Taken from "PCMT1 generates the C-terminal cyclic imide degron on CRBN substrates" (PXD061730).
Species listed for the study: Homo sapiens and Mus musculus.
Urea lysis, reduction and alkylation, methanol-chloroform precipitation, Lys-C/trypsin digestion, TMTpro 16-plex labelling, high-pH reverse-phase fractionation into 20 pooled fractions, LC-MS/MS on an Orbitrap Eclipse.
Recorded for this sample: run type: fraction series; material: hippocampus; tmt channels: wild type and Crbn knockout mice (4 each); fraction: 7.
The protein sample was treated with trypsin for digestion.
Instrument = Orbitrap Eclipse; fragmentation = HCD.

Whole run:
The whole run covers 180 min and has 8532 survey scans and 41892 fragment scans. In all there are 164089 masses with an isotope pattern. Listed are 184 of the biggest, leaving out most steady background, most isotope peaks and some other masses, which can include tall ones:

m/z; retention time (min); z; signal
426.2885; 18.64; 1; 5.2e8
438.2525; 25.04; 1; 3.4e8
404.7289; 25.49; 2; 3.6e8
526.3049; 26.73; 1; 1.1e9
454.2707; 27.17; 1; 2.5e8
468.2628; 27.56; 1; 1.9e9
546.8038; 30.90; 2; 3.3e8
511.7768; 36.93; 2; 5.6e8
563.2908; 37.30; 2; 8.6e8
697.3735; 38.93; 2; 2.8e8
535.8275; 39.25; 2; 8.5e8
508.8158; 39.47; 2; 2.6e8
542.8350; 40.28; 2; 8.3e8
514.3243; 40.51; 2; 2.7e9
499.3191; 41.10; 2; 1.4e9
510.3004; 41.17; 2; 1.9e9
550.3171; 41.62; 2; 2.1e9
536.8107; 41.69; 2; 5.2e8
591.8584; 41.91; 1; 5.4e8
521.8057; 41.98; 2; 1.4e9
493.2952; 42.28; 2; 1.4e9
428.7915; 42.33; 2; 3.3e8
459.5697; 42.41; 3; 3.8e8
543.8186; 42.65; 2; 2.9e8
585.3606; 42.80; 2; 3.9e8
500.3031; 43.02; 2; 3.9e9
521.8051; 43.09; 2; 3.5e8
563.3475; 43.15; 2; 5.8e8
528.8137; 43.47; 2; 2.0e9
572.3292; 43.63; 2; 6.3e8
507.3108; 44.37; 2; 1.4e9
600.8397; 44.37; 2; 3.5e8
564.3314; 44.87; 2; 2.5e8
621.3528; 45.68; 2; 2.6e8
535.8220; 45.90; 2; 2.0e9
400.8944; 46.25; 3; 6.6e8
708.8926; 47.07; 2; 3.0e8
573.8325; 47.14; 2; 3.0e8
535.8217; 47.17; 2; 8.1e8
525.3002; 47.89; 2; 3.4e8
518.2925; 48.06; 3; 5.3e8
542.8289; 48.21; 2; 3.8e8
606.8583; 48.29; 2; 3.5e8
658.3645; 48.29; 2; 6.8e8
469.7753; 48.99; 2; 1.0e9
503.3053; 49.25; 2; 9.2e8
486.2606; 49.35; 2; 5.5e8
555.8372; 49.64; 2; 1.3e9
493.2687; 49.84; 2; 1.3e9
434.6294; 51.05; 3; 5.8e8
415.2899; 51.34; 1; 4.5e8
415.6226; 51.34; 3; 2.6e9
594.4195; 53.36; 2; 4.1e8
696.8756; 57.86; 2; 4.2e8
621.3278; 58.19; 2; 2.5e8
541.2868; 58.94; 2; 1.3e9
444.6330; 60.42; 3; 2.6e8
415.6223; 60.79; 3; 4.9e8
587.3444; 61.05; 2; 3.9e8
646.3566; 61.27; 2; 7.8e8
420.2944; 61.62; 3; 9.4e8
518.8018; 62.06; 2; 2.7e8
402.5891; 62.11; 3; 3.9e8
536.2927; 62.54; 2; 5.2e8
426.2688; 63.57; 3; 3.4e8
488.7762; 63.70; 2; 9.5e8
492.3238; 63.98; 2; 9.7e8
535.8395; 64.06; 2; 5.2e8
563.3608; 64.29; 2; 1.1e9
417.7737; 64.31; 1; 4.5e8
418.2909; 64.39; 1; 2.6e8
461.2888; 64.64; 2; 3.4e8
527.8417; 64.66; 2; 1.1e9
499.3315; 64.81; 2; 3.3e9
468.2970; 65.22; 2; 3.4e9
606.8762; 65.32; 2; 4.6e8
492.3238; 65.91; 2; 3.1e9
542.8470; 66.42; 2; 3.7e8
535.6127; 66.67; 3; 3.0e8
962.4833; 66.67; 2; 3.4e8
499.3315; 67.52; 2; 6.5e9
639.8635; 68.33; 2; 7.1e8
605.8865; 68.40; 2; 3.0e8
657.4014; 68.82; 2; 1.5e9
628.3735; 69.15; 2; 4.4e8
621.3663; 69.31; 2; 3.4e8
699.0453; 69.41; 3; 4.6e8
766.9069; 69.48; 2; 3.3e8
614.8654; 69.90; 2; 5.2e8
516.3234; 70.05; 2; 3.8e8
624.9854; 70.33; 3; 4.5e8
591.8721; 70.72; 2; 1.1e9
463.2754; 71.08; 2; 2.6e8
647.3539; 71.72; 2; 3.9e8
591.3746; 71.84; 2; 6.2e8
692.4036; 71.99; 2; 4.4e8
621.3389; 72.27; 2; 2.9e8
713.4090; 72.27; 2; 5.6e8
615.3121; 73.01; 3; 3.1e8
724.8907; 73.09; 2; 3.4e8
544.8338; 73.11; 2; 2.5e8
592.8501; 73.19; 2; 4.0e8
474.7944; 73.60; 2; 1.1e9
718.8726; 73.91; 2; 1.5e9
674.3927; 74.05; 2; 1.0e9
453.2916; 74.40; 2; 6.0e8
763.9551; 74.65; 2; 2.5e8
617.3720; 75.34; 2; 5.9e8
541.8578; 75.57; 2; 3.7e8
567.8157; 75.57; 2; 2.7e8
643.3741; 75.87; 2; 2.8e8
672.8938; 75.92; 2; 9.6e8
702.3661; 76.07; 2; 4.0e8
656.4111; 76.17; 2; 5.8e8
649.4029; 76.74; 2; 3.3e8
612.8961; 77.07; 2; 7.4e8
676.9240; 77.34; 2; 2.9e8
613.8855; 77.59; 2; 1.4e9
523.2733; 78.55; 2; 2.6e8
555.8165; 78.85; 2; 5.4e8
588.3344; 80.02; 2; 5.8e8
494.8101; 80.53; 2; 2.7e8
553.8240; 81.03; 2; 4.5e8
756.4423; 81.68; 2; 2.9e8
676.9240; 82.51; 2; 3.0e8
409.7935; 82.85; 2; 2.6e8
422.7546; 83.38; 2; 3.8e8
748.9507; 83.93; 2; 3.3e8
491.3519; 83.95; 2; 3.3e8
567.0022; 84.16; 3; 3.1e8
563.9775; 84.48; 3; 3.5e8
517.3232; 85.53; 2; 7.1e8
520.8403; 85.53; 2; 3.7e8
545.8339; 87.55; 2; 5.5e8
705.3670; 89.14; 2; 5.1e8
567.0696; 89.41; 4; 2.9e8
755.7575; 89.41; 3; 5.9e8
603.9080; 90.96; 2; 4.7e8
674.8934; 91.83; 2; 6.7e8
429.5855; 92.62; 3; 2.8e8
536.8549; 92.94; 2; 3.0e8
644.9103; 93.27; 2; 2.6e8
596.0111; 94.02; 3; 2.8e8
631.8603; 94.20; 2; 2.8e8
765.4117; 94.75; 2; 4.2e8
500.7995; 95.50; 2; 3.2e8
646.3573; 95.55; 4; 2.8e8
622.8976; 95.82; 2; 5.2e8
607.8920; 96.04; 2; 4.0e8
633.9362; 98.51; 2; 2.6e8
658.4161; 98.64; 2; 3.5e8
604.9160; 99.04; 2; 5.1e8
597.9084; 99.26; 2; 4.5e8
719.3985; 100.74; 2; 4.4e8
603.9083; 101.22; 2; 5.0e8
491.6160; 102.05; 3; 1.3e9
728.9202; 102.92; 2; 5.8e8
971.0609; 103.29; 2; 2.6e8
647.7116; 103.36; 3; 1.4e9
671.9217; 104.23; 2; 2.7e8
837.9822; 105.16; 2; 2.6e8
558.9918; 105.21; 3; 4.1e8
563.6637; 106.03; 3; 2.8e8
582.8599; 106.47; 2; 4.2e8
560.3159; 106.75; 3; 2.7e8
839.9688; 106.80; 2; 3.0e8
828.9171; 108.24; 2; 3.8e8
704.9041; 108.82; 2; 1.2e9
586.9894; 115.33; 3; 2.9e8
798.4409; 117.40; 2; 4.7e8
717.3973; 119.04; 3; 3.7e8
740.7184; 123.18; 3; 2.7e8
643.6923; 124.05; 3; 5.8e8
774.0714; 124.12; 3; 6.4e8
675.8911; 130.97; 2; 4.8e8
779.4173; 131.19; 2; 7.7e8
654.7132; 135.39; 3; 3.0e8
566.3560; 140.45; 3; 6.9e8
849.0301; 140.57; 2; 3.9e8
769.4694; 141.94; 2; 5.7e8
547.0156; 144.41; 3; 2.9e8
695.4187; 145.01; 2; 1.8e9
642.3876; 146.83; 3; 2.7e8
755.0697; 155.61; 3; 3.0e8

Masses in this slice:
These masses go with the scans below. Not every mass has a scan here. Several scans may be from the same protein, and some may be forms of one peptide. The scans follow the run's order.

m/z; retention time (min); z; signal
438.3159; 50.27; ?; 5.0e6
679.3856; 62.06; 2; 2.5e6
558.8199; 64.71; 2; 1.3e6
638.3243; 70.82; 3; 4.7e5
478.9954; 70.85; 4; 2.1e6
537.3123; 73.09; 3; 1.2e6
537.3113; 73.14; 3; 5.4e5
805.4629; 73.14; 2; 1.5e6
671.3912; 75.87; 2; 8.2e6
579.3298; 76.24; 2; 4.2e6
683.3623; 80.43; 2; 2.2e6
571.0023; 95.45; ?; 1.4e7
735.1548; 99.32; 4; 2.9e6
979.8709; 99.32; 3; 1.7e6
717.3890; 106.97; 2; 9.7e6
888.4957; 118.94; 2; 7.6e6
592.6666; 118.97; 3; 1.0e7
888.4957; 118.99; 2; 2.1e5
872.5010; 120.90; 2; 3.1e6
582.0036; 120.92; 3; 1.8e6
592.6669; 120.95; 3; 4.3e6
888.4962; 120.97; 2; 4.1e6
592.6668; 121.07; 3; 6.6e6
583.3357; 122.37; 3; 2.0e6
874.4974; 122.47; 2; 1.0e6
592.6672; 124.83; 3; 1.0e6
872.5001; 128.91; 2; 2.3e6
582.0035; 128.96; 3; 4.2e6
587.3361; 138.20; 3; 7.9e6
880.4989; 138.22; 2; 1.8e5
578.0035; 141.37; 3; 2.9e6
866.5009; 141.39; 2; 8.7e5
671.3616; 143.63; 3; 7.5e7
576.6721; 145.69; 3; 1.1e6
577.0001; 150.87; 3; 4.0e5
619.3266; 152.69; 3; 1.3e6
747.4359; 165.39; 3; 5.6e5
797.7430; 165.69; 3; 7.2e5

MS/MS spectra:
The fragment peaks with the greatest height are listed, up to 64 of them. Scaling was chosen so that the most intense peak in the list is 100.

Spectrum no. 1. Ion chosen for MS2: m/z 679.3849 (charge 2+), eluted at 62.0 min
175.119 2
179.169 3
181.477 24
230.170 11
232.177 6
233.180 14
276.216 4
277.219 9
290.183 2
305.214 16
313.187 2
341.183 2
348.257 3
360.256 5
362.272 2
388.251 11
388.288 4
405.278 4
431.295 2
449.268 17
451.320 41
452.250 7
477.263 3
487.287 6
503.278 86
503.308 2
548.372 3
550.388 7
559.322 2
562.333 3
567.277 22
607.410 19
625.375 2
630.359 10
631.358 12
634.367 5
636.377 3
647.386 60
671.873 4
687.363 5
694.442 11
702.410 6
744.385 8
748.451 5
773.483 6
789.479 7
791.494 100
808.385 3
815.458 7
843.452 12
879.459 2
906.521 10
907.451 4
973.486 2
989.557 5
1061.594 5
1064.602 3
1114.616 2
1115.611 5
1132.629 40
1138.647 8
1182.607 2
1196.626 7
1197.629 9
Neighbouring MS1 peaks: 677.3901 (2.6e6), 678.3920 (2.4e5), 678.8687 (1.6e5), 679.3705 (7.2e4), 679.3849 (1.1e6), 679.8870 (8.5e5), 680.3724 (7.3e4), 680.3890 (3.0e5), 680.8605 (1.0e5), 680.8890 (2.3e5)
Fragment matches: [(451.320, "y1"), (550.388, "y2"), (607.410, "y3"), (694.442, "y4"), (791.494, "y5"), (906.521, "y6"), (452.250, "b1"), (567.277, "b2"), (808.385, "b5"), (907.451, "b6"), (773.483, "y5-H2O"), (503.278, "b2-CH4SO"), (687.363, "b4-CH4SO"), (744.385, "b5-CH4SO"), (843.452, "b6-CH4SO"), (879.459, "a6"), (647.386, "prec-CH4SO 2+"), (341.183, "internal-PSGV"), (305.214, "whole tag")]
Likeliest peptide: (+304.21)-M(+15.99)DPSGVK(+304.21) (confidence 0.99)

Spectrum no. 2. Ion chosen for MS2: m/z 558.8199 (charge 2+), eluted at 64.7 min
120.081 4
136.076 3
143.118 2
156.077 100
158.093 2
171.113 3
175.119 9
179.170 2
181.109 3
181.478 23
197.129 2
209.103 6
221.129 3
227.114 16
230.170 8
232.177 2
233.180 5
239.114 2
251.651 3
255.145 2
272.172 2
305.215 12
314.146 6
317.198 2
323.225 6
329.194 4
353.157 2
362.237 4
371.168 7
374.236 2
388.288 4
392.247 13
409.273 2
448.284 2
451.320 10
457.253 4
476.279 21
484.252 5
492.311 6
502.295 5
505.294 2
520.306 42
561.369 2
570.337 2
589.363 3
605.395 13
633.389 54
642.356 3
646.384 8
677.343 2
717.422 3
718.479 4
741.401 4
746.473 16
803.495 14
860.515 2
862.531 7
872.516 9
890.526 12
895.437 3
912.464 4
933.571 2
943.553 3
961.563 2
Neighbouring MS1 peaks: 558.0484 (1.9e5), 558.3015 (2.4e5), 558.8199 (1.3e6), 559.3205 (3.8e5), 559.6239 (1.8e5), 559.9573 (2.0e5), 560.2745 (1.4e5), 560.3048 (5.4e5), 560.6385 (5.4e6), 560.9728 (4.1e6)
Fragment matches: [(156.077, "y1"), (227.114, "y2"), (314.146, "y3"), (371.168, "y4"), (484.252, "y5"), (392.247, "b1"), (520.306, "b2"), (633.389, "b3"), (746.473, "b4"), (803.495, "b5"), (890.526, "b6"), (961.563, "b7"), (209.103, "y2-H2O"), (353.157, "y4-H2O"), (502.295, "b2-H2O"), (872.516, "b6-H2O"), (943.553, "b7-H2O"), (492.311, "a2"), (605.395, "a3"), (718.479, "a4"), (862.531, "a6"), (933.571, "a7"), (143.118, "internal-LG-CO"), (171.113, "internal-LG"), (305.215, "whole tag")]
Likeliest peptide: (+304.21)-SQLLGSAH (confidence 0.99)

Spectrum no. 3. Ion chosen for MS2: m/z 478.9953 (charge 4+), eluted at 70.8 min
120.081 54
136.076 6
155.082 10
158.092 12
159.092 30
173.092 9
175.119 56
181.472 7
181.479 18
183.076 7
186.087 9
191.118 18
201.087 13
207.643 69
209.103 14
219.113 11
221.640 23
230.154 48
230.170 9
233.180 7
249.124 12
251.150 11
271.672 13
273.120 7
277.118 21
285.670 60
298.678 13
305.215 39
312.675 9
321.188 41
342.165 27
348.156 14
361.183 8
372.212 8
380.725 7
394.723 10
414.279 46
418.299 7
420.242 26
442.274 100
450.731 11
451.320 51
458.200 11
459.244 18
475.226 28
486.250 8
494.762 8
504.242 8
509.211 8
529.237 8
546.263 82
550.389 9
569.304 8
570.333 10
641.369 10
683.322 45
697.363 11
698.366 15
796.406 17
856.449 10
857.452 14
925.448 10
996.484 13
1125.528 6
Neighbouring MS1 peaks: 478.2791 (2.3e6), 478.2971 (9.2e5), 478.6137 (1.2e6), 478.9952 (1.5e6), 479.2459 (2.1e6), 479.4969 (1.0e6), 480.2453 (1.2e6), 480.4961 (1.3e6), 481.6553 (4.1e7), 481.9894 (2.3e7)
Fragment matches: [(175.119, "y1"), (361.183, "y3"), (475.226, "y4"), (546.263, "y5"), (683.322, "y6"), (342.165, "y6 2+"), (796.406, "y7"), (925.448, "y8"), (996.484, "y9"), (1125.528, "y10"), (442.274, "b1"), (221.640, "b1 2+"), (570.333, "b2"), (285.670, "b2 2+"), (641.369, "b3"), (321.188, "b3 2+"), (394.723, "b4 2+"), (459.244, "b5 2+"), (494.762, "b6 2+"), (158.092, "y1-NH3"), (273.120, "y2-NH3"), (458.200, "y4-NH3"), (529.237, "y5-NH3"), (312.675, "b3-NH3 2+"), (450.731, "b5-NH3 2+"), (486.250, "b6-NH3 2+"), (414.279, "a1"), (173.092, "internal-EA-CO"), (183.076, "internal-EA-H2O"), (186.087, "internal-AN"), (191.118, "internal-AF-CO"), (201.087, "internal-EA"), (209.103, "internal-HA"), (219.113, "internal-AF"), (249.124, "internal-FE-CO"), (251.150, "internal-LH"), (277.118, "internal-FE"), (348.156, "internal-AFE"), (120.081, "F immonium"), (305.215, "whole tag")]
Likeliest peptide: (+304.21)-HQAFEAELHANADR (confidence 0.99)

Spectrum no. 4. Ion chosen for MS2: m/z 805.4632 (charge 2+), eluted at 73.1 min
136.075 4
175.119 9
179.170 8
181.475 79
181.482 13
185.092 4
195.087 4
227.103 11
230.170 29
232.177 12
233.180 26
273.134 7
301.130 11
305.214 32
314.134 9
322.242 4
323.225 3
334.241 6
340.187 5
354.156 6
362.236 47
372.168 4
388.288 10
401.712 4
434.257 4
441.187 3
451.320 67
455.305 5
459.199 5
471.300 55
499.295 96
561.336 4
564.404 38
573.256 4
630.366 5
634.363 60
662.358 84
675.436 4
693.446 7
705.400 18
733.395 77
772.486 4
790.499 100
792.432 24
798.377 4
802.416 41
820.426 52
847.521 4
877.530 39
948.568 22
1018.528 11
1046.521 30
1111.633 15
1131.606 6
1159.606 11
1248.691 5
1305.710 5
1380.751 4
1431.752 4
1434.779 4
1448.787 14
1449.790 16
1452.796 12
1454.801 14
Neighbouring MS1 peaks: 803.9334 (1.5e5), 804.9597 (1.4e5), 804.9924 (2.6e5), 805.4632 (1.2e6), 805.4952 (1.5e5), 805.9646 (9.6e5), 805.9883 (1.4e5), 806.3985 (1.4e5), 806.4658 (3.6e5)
Fragment matches: [(451.320, "y1"), (564.404, "y2"), (693.446, "y3"), (790.499, "y4"), (877.530, "y5"), (948.568, "y6"), (1111.633, "y7"), (1248.691, "y8"), (362.236, "b1"), (499.295, "b2"), (662.358, "b3"), (733.395, "b4"), (820.426, "b5"), (1046.521, "b7"), (1159.606, "b8"), (675.436, "y3-H2O"), (772.486, "y4-H2O"), (802.416, "b5-H2O"), (401.712, "b5-H2O 2+"), (334.241, "a1"), (471.300, "a2"), (634.363, "a3"), (705.400, "a4"), (792.432, "a5"), (1018.528, "a7"), (1131.606, "a8"), (185.092, "internal-SP"), (227.103, "internal-PE"), (273.134, "internal-HY-CO"), (301.130, "internal-HY"), (314.134, "internal-SPE"), (340.187, "internal-PEI"), (372.168, "internal-HYA"), (459.199, "internal-HYAS"), (136.075, "Y immonium"), (305.214, "whole tag")]
Likeliest peptide: (+304.21)-GHYASPEIK(+304.21) (confidence 0.99)

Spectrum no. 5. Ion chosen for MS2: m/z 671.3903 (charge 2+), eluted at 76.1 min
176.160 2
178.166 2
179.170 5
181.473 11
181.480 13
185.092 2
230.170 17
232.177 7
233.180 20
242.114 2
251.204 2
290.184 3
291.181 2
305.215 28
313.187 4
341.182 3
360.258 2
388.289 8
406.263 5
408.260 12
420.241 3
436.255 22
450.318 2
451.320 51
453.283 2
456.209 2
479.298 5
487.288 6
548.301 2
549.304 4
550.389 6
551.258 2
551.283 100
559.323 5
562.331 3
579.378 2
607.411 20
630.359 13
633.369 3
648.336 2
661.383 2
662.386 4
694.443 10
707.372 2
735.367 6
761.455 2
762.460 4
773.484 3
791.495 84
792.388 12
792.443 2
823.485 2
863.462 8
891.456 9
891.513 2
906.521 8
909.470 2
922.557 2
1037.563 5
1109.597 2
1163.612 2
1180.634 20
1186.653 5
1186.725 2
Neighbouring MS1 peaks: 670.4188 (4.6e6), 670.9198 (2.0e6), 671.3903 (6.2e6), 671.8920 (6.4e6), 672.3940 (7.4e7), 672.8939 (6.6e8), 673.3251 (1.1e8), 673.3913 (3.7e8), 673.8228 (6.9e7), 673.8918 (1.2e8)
Compared with scan 1, this peptide measures about 15.99 Da lighter. Shared peaks include scan 1's y1, y2, y3, y4, y5 and y6. Shifted by that mass: scan 1's b1 to 436.255, b2 to 551.283, b5 to 792.388, b6 to 891.456.
Fragment matches: [(451.320, "y1"), (550.389, "y2"), (607.411, "y3"), (694.443, "y4"), (791.495, "y5"), (906.521, "y6"), (436.255, "b1"), (551.283, "b2"), (648.336, "b3"), (735.367, "b4"), (792.388, "b5"), (891.456, "b6"), (773.484, "y5-H2O"), (408.260, "a1"), (707.372, "a4"), (863.462, "a6"), (662.386, "prec-H2O 2+"), (185.092, "internal-PS"), (242.114, "internal-PSG"), (341.182, "internal-PSGV"), (305.215, "whole tag")]
Likeliest peptide: (+304.21)-MDPSGVK(+304.21) (confidence 0.99)

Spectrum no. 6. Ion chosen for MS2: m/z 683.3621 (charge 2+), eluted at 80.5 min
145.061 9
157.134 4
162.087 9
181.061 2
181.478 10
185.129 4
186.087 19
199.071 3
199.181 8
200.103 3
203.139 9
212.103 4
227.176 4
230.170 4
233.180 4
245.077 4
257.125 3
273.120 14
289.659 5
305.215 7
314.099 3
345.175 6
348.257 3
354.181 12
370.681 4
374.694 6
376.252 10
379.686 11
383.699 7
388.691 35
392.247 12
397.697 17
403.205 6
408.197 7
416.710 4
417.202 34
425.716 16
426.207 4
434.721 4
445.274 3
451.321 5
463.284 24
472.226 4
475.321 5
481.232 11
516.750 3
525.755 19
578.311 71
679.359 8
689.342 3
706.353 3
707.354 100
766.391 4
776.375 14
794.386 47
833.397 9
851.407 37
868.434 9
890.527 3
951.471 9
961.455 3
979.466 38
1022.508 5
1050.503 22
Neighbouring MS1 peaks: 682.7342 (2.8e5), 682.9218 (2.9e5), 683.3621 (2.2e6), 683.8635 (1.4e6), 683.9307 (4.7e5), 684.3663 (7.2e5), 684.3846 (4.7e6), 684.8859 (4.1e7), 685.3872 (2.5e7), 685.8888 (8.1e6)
Fragment matches: [(203.139, "y2"), (392.247, "b1"), (463.284, "b2"), (578.311, "b3"), (707.354, "b4"), (794.386, "b5"), (851.407, "b6"), (979.466, "b7"), (1050.503, "b8"), (185.129, "y2-H2O"), (445.274, "b2-H2O"), (689.342, "b4-H2O"), (776.375, "b5-H2O"), (833.397, "b6-H2O"), (961.455, "b7-H2O"), (679.359, "a4"), (766.391, "a5"), (951.471, "a7"), (1022.508, "a8"), (145.061, "internal-SG"), (186.087, "internal-GQ"), (199.181, "internal-LL-CO"), (200.103, "internal-QA"), (227.176, "internal-LL"), (245.077, "internal-DE"), (257.125, "internal-GQA"), (273.120, "internal-SGQ"), (305.215, "whole tag")]
Likeliest peptide: (+304.21)-SADESGQALLA (confidence 0.99)

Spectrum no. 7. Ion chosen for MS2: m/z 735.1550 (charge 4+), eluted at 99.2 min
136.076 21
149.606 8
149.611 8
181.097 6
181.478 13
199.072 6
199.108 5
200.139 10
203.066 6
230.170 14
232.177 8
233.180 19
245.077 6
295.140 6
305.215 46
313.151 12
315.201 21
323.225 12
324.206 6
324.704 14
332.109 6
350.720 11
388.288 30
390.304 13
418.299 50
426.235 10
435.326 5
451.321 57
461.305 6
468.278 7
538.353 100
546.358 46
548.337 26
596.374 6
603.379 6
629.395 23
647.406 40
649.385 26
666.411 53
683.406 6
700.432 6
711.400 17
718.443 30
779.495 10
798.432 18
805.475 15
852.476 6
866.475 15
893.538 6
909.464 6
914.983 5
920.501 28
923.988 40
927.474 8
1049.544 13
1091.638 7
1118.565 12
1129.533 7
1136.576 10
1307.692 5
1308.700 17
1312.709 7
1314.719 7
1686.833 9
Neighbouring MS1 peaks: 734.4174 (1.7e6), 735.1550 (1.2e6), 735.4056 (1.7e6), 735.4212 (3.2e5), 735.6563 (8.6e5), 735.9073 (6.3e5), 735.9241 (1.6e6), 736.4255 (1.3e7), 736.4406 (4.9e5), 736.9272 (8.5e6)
Fragment matches: [(451.321, "y1"), (538.353, "y2"), (666.411, "y3"), (779.495, "y4"), (893.538, "y5"), (1091.638, "y7"), (418.299, "b1"), (546.358, "b2"), (647.406, "b3"), (718.443, "b4"), (805.475, "b5"), (920.501, "b6"), (1049.544, "b7"), (1136.576, "b8"), (866.475, "b10 2+"), (923.988, "b11 2+"), (649.385, "y3-NH3"), (324.704, "y3-H2O 2+"), (629.395, "b3-H2O"), (700.432, "b4-H2O"), (1118.565, "b8-H2O"), (914.983, "b11-H2O 2+"), (390.304, "a1"), (181.097, "internal-PT-H2O"), (199.108, "internal-PT"), (203.066, "internal-SD"), (245.077, "internal-DE"), (295.140, "internal-PTN-H2O"), (313.151, "internal-PTN"), (332.109, "internal-SDE"), (426.235, "internal-PTNI"), (548.337, "internal-K(+304.21)D"), (596.374, "internal-YK(+304.21)"), (683.406, "internal-SYK(+304.21)"), (711.400, "internal-YK(+304.21)D"), (798.432, "internal-SYK(+304.21)D"), (136.076, "Y immonium"), (305.215, "whole tag")]
Likeliest peptide: (+304.21)-LQTASDESYK(+304.21)DPTNIQSK(+304.21) (confidence 0.99)

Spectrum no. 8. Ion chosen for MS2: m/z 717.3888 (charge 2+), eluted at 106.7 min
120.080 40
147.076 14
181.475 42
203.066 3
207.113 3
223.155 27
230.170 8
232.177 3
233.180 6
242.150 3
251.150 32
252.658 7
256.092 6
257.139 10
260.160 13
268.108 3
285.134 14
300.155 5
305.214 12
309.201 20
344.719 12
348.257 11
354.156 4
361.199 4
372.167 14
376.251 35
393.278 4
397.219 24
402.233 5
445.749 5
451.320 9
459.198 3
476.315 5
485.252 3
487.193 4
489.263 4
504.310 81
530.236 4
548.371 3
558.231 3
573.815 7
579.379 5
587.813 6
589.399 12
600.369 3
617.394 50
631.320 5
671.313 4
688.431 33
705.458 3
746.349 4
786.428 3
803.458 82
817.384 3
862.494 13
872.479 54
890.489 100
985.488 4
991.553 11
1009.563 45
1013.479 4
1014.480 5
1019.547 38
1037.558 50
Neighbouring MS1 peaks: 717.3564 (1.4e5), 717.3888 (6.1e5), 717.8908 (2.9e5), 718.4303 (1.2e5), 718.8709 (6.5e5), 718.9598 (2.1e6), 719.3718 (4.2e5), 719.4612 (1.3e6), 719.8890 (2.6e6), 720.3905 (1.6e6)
Fragment matches: [(147.076, "y1"), (260.160, "y2"), (397.219, "y3"), (631.320, "y5"), (746.349, "y6"), (817.384, "y7"), (376.251, "b1"), (504.310, "b2"), (617.394, "b3"), (688.431, "b4"), (803.458, "b5"), (890.489, "b6"), (1037.558, "b7"), (587.813, "b8 2+"), (242.150, "y2-H2O"), (600.369, "b3-NH3"), (786.428, "b5-NH3"), (872.479, "b6-H2O"), (1019.547, "b7-H2O"), (348.257, "a1"), (476.315, "a2"), (589.399, "a3"), (862.494, "a6"), (1009.563, "a7"), (203.066, "internal-DS"), (223.155, "internal-HL-CO"), (251.150, "internal-HL"), (257.139, "internal-FH-CO"), (285.134, "internal-FH"), (300.155, "internal-LAD"), (354.156, "internal-SFH-H2O"), (372.167, "internal-SFH"), (485.252, "internal-SFHL"), (487.193, "internal-DSFH"), (120.080, "F immonium"), (305.214, "whole tag")]
Likeliest peptide: (+304.21)-AQLADSFHLQ (confidence 0.99)

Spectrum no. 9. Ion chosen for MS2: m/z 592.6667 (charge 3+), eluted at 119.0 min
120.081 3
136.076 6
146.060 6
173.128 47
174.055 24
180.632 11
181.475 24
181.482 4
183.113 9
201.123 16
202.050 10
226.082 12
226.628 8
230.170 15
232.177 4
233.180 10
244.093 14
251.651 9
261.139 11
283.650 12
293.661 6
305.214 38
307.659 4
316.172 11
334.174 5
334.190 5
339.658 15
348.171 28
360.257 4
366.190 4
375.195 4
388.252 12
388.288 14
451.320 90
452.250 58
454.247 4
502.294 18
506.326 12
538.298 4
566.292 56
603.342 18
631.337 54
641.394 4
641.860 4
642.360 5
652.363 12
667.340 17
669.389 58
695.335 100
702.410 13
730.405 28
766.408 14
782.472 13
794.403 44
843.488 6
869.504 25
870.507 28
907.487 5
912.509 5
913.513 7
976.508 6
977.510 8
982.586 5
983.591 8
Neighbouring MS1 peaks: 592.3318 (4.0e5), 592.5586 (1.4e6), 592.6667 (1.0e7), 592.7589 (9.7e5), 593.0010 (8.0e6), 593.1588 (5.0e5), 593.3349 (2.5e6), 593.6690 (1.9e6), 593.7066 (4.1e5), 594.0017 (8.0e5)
Fragment matches: [(451.320, "y1"), (669.389, "y2"), (782.472, "y3"), (869.504, "y4"), (982.586, "y5"), (452.250, "b1"), (566.292, "b2"), (695.335, "b3"), (794.403, "b4"), (907.487, "b5"), (652.363, "y2-NH3"), (502.294, "b2-CH4SO"), (631.337, "b3-CH4SO"), (730.405, "b4-CH4SO"), (843.488, "b5-CH4SO"), (976.508, "b6-H2O"), (538.298, "a2"), (667.340, "a3"), (766.408, "a4"), (173.128, "internal-IS-CO"), (183.113, "internal-IS-H2O"), (201.123, "internal-IS"), (226.082, "internal-NE-H2O"), (244.093, "internal-NE"), (305.214, "whole tag"), (870.507, "y4 iso1")]
Likeliest peptide: (+304.21)-M(+15.99)NEVISLW(+31.99)K(+304.21) (confidence 0.90)

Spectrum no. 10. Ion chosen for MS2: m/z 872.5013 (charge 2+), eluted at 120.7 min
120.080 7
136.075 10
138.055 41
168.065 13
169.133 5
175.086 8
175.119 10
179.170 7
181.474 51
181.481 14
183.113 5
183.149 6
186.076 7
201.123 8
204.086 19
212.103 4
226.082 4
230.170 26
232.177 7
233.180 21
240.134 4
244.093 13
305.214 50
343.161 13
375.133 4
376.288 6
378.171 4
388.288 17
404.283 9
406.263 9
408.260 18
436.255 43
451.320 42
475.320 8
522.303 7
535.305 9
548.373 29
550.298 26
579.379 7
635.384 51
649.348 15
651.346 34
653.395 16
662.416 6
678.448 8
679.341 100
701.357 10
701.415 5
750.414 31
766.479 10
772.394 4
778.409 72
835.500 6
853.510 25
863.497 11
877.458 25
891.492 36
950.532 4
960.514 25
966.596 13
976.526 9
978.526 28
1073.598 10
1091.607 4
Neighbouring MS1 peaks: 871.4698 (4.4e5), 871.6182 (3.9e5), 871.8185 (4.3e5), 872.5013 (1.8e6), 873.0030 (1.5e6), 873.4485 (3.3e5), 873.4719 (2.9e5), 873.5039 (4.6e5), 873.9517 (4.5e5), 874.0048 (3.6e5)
Fragment matches: [(451.320, "y1"), (653.395, "y2"), (766.479, "y3"), (853.510, "y4"), (966.596, "y5"), (436.255, "b1"), (550.298, "b2"), (679.341, "b3"), (778.409, "b4"), (891.492, "b5"), (978.526, "b6"), (1091.607, "b7"), (635.384, "y2-H2O"), (835.500, "y4-H2O"), (960.514, "b6-H2O"), (1073.598, "b7-H2O"), (408.260, "a1"), (522.303, "a2"), (651.346, "a3"), (750.414, "a4"), (950.532, "a6"), (863.497, "prec-H2O 2+"), (183.113, "internal-IS-H2O"), (201.123, "internal-IS"), (226.082, "internal-NE-H2O"), (244.093, "internal-NE"), (343.161, "internal-NEV"), (305.214, "whole tag")]
Likeliest peptide: (+304.21)-MNEVISLW(+15.99)K(+304.21) (confidence 0.90)

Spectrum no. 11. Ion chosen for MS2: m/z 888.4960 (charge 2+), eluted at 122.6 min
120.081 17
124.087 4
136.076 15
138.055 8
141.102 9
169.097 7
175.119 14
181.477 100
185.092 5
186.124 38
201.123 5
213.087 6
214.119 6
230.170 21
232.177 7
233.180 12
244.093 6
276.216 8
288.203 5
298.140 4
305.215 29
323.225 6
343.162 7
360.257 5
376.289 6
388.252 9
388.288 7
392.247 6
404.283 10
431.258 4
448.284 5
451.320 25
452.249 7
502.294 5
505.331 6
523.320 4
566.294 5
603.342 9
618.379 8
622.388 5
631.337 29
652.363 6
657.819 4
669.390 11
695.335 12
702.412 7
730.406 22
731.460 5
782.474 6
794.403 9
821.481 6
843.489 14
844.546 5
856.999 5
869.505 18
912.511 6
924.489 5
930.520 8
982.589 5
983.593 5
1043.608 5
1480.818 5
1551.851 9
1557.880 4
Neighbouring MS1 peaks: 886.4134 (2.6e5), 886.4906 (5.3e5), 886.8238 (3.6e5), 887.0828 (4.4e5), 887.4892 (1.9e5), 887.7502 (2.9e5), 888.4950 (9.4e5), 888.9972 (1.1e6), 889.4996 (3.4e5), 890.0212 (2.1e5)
Same neutral mass as scan 9, in a different charge state, but 4 min later. Recurring here: that scan's b2, b3, b4, y1, y2, y3, y4 and y5.
Fragment matches: [(451.320, "y1"), (669.390, "y2"), (782.474, "y3"), (869.505, "y4"), (982.589, "y5"), (452.249, "b1"), (566.294, "b2"), (695.335, "b3"), (794.403, "b4"), (652.363, "y2-NH3"), (502.294, "b2-CH4SO"), (631.337, "b3-CH4SO"), (730.406, "b4-CH4SO"), (843.489, "b5-CH4SO"), (930.520, "b6-CH4SO"), (1043.608, "b7-CH4SO"), (305.215, "whole tag"), (983.593, "y5 iso1")]
Likeliest peptide: (+304.21)-M(+15.99)NEVISLW(+31.99)K(+304.21) (confidence 0.90)

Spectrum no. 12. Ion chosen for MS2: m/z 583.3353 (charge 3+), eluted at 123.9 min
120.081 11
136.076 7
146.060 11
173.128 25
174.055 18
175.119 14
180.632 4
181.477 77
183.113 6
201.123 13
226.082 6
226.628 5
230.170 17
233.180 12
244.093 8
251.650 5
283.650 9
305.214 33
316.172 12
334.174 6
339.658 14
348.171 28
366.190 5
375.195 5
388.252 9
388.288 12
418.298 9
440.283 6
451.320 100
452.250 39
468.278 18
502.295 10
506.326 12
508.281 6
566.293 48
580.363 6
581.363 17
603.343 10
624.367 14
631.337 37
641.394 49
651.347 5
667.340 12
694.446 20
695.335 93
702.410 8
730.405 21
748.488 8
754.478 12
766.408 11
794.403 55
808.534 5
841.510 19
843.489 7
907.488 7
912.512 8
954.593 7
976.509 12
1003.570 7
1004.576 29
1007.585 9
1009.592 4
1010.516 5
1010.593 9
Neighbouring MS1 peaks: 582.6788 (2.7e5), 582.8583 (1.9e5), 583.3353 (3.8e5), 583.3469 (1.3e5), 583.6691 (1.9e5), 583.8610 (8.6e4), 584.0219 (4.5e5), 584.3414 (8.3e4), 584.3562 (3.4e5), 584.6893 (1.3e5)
Relative to scan 11, the neutral mass is about 27.99 Da lighter. Shared peaks include scan 11's b1, b2, b3, b4 and y1. Shifted by that mass: scan 11's y2 to 641.394, y3 to 754.478, y4 to 841.510, y5 to 954.593.
Fragment matches: [(451.320, "y1"), (641.394, "y2"), (754.478, "y3"), (841.510, "y4"), (954.593, "y5"), (452.250, "b1"), (566.293, "b2"), (695.335, "b3"), (794.403, "b4"), (907.488, "b5"), (624.367, "y2-NH3"), (502.295, "b2-CH4SO"), (631.337, "b3-CH4SO"), (730.405, "b4-CH4SO"), (843.489, "b5-CH4SO"), (976.509, "b6-H2O"), (667.340, "a3"), (766.408, "a4"), (173.128, "internal-IS-CO"), (183.113, "internal-IS-H2O"), (201.123, "internal-IS"), (226.082, "internal-NE-H2O"), (244.093, "internal-NE"), (305.214, "whole tag")]
Likeliest peptide: (+304.21)-M(+15.99)NEVISLW(+3.99)K(+304.21) (confidence 0.90)

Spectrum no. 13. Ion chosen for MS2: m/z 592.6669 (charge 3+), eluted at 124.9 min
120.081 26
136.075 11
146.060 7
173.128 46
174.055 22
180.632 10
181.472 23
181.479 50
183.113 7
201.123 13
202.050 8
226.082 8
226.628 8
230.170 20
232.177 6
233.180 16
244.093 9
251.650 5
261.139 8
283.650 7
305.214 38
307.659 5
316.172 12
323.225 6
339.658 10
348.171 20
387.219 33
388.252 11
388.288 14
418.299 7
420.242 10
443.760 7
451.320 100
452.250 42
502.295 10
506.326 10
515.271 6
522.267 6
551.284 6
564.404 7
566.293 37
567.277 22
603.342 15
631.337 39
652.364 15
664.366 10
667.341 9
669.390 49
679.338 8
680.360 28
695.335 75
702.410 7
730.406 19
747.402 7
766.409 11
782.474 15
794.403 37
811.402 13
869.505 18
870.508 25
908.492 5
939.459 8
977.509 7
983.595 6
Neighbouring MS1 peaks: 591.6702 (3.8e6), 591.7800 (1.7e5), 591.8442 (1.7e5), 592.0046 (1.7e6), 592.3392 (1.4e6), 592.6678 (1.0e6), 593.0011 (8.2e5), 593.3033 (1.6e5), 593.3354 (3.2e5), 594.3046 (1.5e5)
Same precursor as scan 9, but 6 min later. Shared peaks include scan 9's b1, b2, b3, b4, y1, y2, y3 and y4.
Fragment matches: [(451.320, "y1"), (669.390, "y2"), (782.474, "y3"), (869.505, "y4"), (452.250, "b1"), (566.293, "b2"), (695.335, "b3"), (794.403, "b4"), (652.364, "y2-NH3"), (502.295, "b2-CH4SO"), (631.337, "b3-CH4SO"), (730.406, "b4-CH4SO"), (667.341, "a3"), (766.409, "a4"), (305.214, "whole tag")]
Likeliest peptide: (+304.21)-M(+15.99)NEVISLW(+31.99)K(+304.21) (confidence 0.90)

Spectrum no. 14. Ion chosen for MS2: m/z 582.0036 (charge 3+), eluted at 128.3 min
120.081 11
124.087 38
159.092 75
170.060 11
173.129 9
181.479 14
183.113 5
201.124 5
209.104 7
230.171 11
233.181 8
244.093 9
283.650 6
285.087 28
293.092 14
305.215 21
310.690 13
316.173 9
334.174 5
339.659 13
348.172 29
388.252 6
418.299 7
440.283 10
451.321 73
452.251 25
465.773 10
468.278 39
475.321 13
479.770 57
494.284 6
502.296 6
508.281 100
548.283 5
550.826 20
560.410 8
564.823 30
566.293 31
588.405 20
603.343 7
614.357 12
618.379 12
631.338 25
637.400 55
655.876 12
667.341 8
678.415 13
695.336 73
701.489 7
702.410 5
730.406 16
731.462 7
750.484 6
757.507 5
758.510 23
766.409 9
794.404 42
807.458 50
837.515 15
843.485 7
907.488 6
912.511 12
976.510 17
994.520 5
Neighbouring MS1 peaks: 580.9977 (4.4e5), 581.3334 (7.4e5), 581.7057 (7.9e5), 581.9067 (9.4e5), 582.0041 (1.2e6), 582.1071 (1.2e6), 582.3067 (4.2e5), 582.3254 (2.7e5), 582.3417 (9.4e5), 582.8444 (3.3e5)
Relative to scan 12, this peptide measures about 4.00 Da lighter. The peaks in common include scan 12's b1, b2, b3, b4, b5 and y1. Moved by the same mass: scan 12's y2 to 637.400, y3 to 750.484, y4 to 837.515.
Fragment matches: [(451.321, "y1"), (637.400, "y2"), (750.484, "y3"), (837.515, "y4"), (452.251, "b1"), (566.293, "b2"), (695.336, "b3"), (794.404, "b4"), (907.488, "b5"), (994.520, "b6"), (310.690, "y2-NH3 2+"), (502.296, "b2-CH4SO"), (548.283, "b2-H2O"), (631.338, "b3-CH4SO"), (730.406, "b4-CH4SO"), (843.485, "b5-CH4SO"), (976.510, "b6-H2O"), (667.341, "a3"), (766.409, "a4"), (159.092, "W immonium"), (305.215, "whole tag")]
Likeliest peptide: (+304.21)-M(+15.99)NEVISLWK(+304.21) (confidence 0.99)

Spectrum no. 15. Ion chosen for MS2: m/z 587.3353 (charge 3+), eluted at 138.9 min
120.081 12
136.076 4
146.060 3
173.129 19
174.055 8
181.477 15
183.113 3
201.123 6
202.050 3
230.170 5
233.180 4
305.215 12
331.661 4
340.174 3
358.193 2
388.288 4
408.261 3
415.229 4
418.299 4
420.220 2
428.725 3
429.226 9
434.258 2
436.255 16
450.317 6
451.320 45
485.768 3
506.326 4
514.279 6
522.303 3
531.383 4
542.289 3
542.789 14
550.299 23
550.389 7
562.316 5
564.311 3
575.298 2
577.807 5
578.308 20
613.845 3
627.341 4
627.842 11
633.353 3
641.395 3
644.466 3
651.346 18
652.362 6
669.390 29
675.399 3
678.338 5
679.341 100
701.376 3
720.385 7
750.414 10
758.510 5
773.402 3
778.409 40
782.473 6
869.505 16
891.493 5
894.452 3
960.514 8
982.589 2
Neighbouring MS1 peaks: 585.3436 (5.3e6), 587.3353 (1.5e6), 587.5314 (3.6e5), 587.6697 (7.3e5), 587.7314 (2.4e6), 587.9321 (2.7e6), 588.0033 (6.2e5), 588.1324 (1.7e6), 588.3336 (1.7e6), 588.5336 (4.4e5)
Compared with scan 11, the neutral mass is about 15.99 Da lighter. The peaks in common include scan 11's y1, y2, y3, y4 and y5. Shifted by that mass: that scan's b1 to 436.255, b2 to 550.299, b3 to 679.341, b4 to 778.409.
Fragment matches: [(451.320, "y1"), (669.390, "y2"), (782.473, "y3"), (869.505, "y4"), (982.589, "y5"), (436.255, "b1"), (550.299, "b2"), (679.341, "b3"), (778.409, "b4"), (891.493, "b5"), (652.362, "y2-NH3"), (960.514, "b6-H2O"), (408.261, "a1"), (522.303, "a2"), (651.346, "a3"), (750.414, "a4"), (173.129, "internal-IS-CO"), (183.113, "internal-IS-H2O"), (201.123, "internal-IS"), (305.215, "whole tag")]
Likeliest peptide: (+304.21)-MNEVISLW(+31.99)K(+304.21) (confidence 0.90)

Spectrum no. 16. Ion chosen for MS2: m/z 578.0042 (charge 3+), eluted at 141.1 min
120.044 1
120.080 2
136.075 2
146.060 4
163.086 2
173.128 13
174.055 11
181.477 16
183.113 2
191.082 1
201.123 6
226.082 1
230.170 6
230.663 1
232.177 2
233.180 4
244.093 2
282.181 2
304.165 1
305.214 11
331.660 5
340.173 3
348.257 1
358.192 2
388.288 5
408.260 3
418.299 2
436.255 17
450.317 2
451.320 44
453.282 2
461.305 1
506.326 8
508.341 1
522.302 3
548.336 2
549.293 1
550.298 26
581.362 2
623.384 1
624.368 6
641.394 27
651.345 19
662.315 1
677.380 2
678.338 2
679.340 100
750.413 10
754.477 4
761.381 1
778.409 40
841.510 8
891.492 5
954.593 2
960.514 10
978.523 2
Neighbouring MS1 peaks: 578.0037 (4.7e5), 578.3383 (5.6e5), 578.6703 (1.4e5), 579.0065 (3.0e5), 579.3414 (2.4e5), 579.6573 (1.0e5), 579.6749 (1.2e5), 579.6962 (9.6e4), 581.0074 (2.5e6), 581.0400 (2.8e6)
Compared with scan 12, the neutral mass is about 15.99 Da lighter. Recurring here: that scan's y1, y2, y3, y4 and y5. Shifted by that mass: that scan's b1 to 436.255, b2 to 550.298, b3 to 679.340, b4 to 778.409, b5 to 891.492.
Fragment matches: [(451.320, "y1"), (641.394, "y2"), (754.477, "y3"), (841.510, "y4"), (954.593, "y5"), (436.255, "b1"), (550.298, "b2"), (679.340, "b3"), (778.409, "b4"), (891.492, "b5"), (978.523, "b6"), (623.384, "y2-H2O"), (624.368, "y2-NH3"), (662.315, "b3-NH3"), (761.381, "b4-NH3"), (960.514, "b6-H2O"), (408.260, "a1"), (522.302, "a2"), (651.345, "a3"), (750.413, "a4"), (173.128, "internal-IS-CO"), (183.113, "internal-IS-H2O"), (201.123, "internal-IS"), (226.082, "internal-NE-H2O"), (244.093, "internal-NE"), (304.165, "internal-LW(+3.99)"), (305.214, "whole tag")]
Likeliest peptide: (+304.21)-MNEVISLW(+3.99)K(+304.21) (confidence 0.90)

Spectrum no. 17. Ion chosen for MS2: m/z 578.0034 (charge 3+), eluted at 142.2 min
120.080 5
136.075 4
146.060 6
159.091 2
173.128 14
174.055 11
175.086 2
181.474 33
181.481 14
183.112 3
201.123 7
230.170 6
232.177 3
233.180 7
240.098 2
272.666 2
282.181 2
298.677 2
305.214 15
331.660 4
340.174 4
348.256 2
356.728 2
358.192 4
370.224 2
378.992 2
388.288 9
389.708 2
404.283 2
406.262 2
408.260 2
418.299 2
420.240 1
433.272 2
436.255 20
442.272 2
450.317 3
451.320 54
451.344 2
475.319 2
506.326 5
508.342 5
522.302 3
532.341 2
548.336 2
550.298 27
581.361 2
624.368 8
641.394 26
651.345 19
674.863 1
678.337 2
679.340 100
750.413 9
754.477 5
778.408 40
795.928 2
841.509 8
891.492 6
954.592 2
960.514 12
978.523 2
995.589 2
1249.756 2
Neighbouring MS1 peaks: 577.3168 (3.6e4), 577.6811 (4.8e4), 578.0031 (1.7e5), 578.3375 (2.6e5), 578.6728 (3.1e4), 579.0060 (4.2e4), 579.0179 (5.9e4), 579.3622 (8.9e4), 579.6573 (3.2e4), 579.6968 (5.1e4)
The same precursor as scan 16. Shared peaks include that scan's b4, b5, b6, y1, y2, y3, y4 and y5.
Fragment matches: [(451.320, "y1"), (641.394, "y2"), (754.477, "y3"), (841.509, "y4"), (954.592, "y5"), (436.255, "b1"), (550.298, "b2"), (679.340, "b3"), (778.408, "b4"), (891.492, "b5"), (978.523, "b6"), (624.368, "y2-NH3"), (960.514, "b6-H2O"), (408.260, "a1"), (522.302, "a2"), (651.345, "a3"), (750.413, "a4"), (173.128, "internal-IS-CO"), (183.112, "internal-IS-H2O"), (201.123, "internal-IS"), (159.091, "W immonium"), (305.214, "whole tag")]
Likeliest peptide: (+304.21)-MNEVISLW(+3.99)K(+304.21) (confidence 0.90)

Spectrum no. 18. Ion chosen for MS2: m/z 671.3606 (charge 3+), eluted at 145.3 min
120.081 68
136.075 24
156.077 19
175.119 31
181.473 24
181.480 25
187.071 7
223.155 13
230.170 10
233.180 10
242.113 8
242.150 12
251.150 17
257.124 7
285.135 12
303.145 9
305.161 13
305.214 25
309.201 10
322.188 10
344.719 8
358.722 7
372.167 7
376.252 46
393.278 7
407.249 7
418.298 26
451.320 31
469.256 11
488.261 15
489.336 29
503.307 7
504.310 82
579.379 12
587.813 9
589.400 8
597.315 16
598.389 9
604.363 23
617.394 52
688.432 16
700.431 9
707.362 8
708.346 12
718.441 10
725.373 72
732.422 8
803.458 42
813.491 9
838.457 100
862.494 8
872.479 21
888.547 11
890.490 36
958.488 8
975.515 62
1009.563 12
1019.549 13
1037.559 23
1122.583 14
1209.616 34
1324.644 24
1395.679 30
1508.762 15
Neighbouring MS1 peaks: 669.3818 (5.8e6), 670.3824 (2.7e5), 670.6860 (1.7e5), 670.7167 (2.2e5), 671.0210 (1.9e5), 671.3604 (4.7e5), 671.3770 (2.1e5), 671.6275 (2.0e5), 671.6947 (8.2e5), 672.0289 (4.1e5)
Compared with scan 8, the neutral mass is about 578.30 Da heavier. Recurring here: that scan's b1, b2, b3, b4, b5, b6, b7 and b8 2+. Moved by the same mass: that scan's y1 to 725.373 (y5 here), y2 to 838.457 (y6 here), y3 to 975.515 (y7 here), y5 to 1209.616 (y9 here), y6 to 1324.644 (y10 here).
Fragment matches: [(175.119, "y1"), (322.188, "y2"), (469.256, "y3"), (597.315, "y4"), (725.373, "y5"), (838.457, "y6"), (975.515, "y7"), (488.261, "y7 2+"), (1122.583, "y8"), (1209.616, "y9"), (1324.644, "y10"), (1395.679, "y11"), (1508.762, "y12"), (376.252, "b1"), (504.310, "b2"), (617.394, "b3"), (688.432, "b4"), (803.458, "b5"), (890.490, "b6"), (1037.559, "b7"), (587.813, "b8 2+"), (305.161, "y2-NH3"), (708.346, "y5-NH3"), (958.488, "y7-NH3"), (872.479, "b6-H2O"), (1019.549, "b7-H2O"), (589.400, "a3"), (862.494, "a6"), (1009.563, "a7"), (187.071, "internal-AD"), (223.155, "internal-HL-CO"), (242.150, "internal-QL"), (251.150, "internal-HL"), (257.124, "internal-QQ"), (285.135, "internal-FH"), (372.167, "internal-SFH"), (120.081, "F immonium"), (305.214, "whole tag")]
Likeliest peptide: (+304.21)-AQLADSFHLQQFFR (confidence 0.99)

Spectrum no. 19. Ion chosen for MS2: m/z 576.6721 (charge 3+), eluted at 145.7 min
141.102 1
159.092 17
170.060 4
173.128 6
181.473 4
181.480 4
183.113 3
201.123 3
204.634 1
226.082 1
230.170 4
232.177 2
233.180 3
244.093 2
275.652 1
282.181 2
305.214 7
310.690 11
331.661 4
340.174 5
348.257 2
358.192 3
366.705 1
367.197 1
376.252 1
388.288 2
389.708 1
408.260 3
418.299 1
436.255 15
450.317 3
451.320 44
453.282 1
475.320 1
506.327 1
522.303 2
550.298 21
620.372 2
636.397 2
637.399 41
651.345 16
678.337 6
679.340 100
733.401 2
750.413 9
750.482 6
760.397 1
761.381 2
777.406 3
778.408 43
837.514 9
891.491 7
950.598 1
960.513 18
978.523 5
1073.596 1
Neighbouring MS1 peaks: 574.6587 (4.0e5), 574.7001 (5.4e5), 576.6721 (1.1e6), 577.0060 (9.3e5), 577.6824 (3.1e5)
Relative to scan 17, the neutral mass is about 3.99 Da lighter. Shared peaks include scan 17's b1, b2, b3, b4, b5, b6 and y1. Shifted by that mass: that scan's y2 to 637.399, y3 to 750.482, y4 to 837.514, y5 to 950.598.
Fragment matches: [(451.320, "y1"), (637.399, "y2"), (750.482, "y3"), (837.514, "y4"), (950.598, "y5"), (436.255, "b1"), (550.298, "b2"), (679.340, "b3"), (778.408, "b4"), (891.491, "b5"), (978.523, "b6"), (620.372, "y2-NH3"), (310.690, "y2-NH3 2+"), (760.397, "b4-H2O"), (761.381, "b4-NH3"), (960.513, "b6-H2O"), (1073.596, "b7-H2O"), (408.260, "a1"), (522.303, "a2"), (651.345, "a3"), (750.413, "a4"), (173.128, "internal-IS-CO"), (183.113, "internal-IS-H2O"), (201.123, "internal-IS"), (226.082, "internal-NE-H2O"), (244.093, "internal-NE"), (159.092, "W immonium"), (305.214, "whole tag")]
Likeliest peptide: (+304.21)-MNEVISLWK(+304.21) (confidence 0.99)

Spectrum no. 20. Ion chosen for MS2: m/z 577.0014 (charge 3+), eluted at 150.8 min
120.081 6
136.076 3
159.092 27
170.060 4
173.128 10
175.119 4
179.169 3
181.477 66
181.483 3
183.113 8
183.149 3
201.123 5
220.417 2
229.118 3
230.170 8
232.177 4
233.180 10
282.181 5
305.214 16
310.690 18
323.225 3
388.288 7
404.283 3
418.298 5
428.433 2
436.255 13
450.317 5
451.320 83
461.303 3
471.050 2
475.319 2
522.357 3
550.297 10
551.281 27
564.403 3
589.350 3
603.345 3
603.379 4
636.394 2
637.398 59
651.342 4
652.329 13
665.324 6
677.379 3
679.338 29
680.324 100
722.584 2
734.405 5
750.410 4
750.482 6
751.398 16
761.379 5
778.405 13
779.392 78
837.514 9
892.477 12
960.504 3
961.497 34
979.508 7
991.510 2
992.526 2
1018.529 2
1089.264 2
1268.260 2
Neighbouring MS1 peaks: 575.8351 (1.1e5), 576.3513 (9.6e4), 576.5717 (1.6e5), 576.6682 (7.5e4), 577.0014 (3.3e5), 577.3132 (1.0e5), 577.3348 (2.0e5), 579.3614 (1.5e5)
Compared with scan 19, the neutral mass is about 0.99 Da heavier. Shared peaks include that scan's b1, y1, y2, y3 and y4. Shifted by that mass: scan 19's b2 to 551.281, b3 to 680.324, b4 to 779.392, b5 to 892.477, b6 to 979.508.
Fragment matches: [(451.320, "y1"), (637.398, "y2"), (750.482, "y3"), (837.514, "y4"), (436.255, "b1"), (551.281, "b2"), (680.324, "b3"), (779.392, "b4"), (892.477, "b5"), (979.508, "b6"), (310.690, "y2-NH3 2+"), (761.379, "b4-H2O"), (961.497, "b6-H2O"), (652.329, "a3"), (751.398, "a4"), (173.128, "internal-IS-CO"), (183.113, "internal-IS-H2O"), (201.123, "internal-IS"), (229.118, "internal-EV"), (159.092, "W immonium"), (305.214, "whole tag")]
Likeliest peptide: (+304.21)-MN(+0.98)EVISLWK(+304.21) (confidence 0.98)

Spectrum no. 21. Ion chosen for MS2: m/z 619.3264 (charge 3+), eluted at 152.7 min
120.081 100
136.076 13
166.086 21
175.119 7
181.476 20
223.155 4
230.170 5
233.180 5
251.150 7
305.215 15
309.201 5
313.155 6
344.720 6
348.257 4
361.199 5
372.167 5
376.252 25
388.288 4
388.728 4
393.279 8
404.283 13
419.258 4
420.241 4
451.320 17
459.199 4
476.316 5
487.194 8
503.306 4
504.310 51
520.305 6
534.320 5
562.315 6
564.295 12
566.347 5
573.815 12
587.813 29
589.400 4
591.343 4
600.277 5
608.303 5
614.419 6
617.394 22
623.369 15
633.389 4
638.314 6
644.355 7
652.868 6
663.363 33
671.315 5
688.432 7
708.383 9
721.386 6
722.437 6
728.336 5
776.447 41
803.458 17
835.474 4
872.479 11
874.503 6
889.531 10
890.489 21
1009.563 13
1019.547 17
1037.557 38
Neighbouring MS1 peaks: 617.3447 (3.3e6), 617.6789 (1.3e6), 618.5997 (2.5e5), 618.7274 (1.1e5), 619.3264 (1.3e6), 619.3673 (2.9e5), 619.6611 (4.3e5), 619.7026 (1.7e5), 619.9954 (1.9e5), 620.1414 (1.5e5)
Against scan 18, the neutral mass is about 156.10 Da lighter. Recurring here: that scan's b1, b2, b3, b4, b5, b6, b7 and b8 2+. Shifted by that mass: scan 18's y2 to 166.086 (y1 here), y3 to 313.155 (y2 here).
Fragment matches: [(166.086, "y1"), (313.155, "y2"), (376.252, "b1"), (504.310, "b2"), (617.394, "b3"), (688.432, "b4"), (803.458, "b5"), (890.489, "b6"), (1037.557, "b7"), (587.813, "b8 2+"), (644.355, "b9 2+"), (708.383, "b10 2+"), (872.479, "b6-H2O"), (1019.547, "b7-H2O"), (348.257, "a1"), (476.316, "a2"), (589.400, "a3"), (1009.563, "a7"), (223.155, "internal-HL-CO"), (251.150, "internal-HL"), (372.167, "internal-SFH"), (487.194, "internal-DSFH"), (120.081, "F immonium"), (305.215, "whole tag")]
Likeliest peptide: (+304.21)-AQLADSFHLQQFF (confidence 0.99)

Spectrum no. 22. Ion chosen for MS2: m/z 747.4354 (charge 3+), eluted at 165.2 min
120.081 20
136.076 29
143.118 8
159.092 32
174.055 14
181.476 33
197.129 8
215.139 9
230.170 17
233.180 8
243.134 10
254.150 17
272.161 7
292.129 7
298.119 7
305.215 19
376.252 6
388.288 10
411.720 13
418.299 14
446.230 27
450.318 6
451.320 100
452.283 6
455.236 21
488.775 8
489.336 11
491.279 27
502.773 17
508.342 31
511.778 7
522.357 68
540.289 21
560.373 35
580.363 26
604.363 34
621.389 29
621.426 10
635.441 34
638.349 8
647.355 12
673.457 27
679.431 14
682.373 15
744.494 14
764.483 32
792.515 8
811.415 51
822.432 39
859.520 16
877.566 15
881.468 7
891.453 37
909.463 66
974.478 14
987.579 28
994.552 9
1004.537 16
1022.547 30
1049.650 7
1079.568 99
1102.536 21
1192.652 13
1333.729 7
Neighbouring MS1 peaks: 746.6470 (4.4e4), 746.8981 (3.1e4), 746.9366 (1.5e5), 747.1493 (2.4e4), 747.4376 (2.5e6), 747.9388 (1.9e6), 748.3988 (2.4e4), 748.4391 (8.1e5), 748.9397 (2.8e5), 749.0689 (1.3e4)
Fragment matches: [(451.320, "y1"), (580.363, "y2"), (679.431, "y3"), (792.515, "y4"), (418.299, "b1"), (489.336, "b2"), (560.373, "b3"), (673.457, "b4"), (744.494, "b5"), (859.520, "b6"), (987.579, "b7"), (120.081, "F immonium"), (159.092, "W immonium"), (305.215, "whole tag")]
Likeliest peptide: (+304.21)-LAALADQWQFLVQ(+0.98)K(+304.21) (confidence 0.99)

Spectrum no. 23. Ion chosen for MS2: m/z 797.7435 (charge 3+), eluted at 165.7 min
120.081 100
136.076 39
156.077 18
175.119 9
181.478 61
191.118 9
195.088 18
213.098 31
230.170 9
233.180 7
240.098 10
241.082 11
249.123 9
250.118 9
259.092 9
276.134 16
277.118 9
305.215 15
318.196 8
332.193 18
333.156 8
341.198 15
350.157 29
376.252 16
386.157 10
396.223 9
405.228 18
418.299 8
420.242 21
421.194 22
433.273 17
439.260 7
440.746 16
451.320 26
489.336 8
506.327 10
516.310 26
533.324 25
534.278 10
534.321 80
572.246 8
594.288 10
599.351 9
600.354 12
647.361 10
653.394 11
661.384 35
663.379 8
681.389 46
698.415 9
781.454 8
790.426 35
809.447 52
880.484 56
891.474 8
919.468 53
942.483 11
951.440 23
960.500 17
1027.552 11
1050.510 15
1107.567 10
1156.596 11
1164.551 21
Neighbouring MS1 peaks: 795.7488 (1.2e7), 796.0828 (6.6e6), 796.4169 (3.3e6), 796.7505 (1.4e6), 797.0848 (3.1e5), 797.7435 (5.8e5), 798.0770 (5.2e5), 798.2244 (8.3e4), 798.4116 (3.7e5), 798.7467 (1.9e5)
Fragment matches: [(156.077, "y1"), (213.098, "y2"), (350.157, "y3"), (421.194, "y4"), (534.278, "y5"), (647.361, "y6"), (960.500, "y9"), (1107.567, "y10"), (376.252, "b1"), (433.273, "b2"), (534.321, "b3"), (681.389, "b4"), (809.447, "b5"), (880.484, "b6"), (1027.552, "b7"), (1156.596, "b8"), (195.088, "y2-H2O"), (516.310, "b3-H2O"), (663.379, "b4-H2O"), (506.327, "a3"), (653.394, "a4"), (781.454, "a5"), (249.123, "internal-TF"), (276.134, "internal-FQ"), (277.118, "internal-FE"), (333.156, "internal-QFG"), (120.081, "F immonium"), (305.215, "whole tag")]
Likeliest peptide: (+304.21)-AGTFQAFEQFGQQLLAHGH (confidence 0.99)

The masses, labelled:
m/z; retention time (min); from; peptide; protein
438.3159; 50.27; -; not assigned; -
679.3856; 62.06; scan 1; (+304.21)-M(+15.99)DPSGVK(+304.21); Sptan1
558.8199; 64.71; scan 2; (+304.21)-SQLLGSAH; Sptan1
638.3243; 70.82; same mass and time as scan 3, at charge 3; (+304.21)-HQAFEAELHANADR; Sptan1
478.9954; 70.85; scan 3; (+304.21)-HQAFEAELHANADR; Sptan1
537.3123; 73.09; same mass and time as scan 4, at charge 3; (+304.21)-GHYASPEIK(+304.21); Sptan1
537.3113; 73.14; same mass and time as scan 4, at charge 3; (+304.21)-GHYASPEIK(+304.21); Sptan1
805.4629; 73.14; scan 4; (+304.21)-GHYASPEIK(+304.21); Sptan1
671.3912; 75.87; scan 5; (+304.21)-MDPSGVK(+304.21); Sptan1
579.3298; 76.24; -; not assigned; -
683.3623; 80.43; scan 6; (+304.21)-SADESGQALLA; Sptan1
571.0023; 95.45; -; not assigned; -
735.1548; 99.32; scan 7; (+304.21)-LQTASDESYK(+304.21)DPTNIQSK(+304.21); Sptan1
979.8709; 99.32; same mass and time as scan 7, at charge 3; (+304.21)-LQTASDESYK(+304.21)DPTNIQSK(+304.21); Sptan1
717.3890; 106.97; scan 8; (+304.21)-AQLADSFHLQ; Sptan1
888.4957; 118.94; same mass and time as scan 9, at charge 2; (+304.21)-M(+15.99)NEVISLW(+31.99)K(+304.21); Sptan1
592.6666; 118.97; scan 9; (+304.21)-M(+15.99)NEVISLW(+31.99)K(+304.21); Sptan1
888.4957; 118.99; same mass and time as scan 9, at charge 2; (+304.21)-M(+15.99)NEVISLW(+31.99)K(+304.21); Sptan1
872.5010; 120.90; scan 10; (+304.21)-MNEVISLW(+15.99)K(+304.21); Sptan1
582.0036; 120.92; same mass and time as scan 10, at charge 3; (+304.21)-MNEVISLW(+15.99)K(+304.21); Sptan1
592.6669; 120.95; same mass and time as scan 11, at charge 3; (+304.21)-M(+15.99)NEVISLW(+31.99)K(+304.21); Sptan1
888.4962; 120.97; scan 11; (+304.21)-M(+15.99)NEVISLW(+31.99)K(+304.21); Sptan1
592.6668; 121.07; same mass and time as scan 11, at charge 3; (+304.21)-M(+15.99)NEVISLW(+31.99)K(+304.21); Sptan1
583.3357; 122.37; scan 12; (+304.21)-M(+15.99)NEVISLW(+3.99)K(+304.21); Sptan1
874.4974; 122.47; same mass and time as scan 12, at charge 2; (+304.21)-M(+15.99)NEVISLW(+3.99)K(+304.21); Sptan1
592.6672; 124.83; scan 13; (+304.21)-M(+15.99)NEVISLW(+31.99)K(+304.21); Sptan1
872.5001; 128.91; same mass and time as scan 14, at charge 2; (+304.21)-M(+15.99)NEVISLWK(+304.21); Sptan1
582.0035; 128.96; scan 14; (+304.21)-M(+15.99)NEVISLWK(+304.21); Sptan1
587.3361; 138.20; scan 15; (+304.21)-MNEVISLW(+31.99)K(+304.21); Sptan1
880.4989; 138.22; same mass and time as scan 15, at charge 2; (+304.21)-MNEVISLW(+31.99)K(+304.21); Sptan1
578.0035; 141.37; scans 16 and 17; (+304.21)-MNEVISLW(+3.99)K(+304.21); Sptan1
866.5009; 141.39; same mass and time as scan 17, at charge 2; (+304.21)-MNEVISLW(+3.99)K(+304.21); Sptan1
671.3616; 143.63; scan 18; (+304.21)-AQLADSFHLQQFFR; Sptan1
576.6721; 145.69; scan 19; (+304.21)-MNEVISLWK(+304.21); Sptan1
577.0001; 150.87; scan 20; (+304.21)-MN(+0.98)EVISLWK(+304.21); Sptan1
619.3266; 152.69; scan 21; (+304.21)-AQLADSFHLQQFF; Sptan1
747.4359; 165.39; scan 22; (+304.21)-LAALADQWQFLVQ(+0.98)K(+304.21); Sptan1
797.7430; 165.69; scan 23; (+304.21)-AGTFQAFEQFGQQLLAHGH; Sptan1

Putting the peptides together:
- Scans 1, 2, 3, 4, 5, 6, 7, 8, 9, 10, 11, 12, 13, 14, 15, 16, 17, 18, 19, 20, 21, 22 and 23: 12 peptides of Spectrin alpha chain, non-erythrocytic 1 (Sptan1, P16546). These scans cover residues 1-7, 419-429, 567-580, 653-661, 1226-1233, 1392-1417, 1571-1588, 1592-1605 and 1633-1646 of its 2472 residues.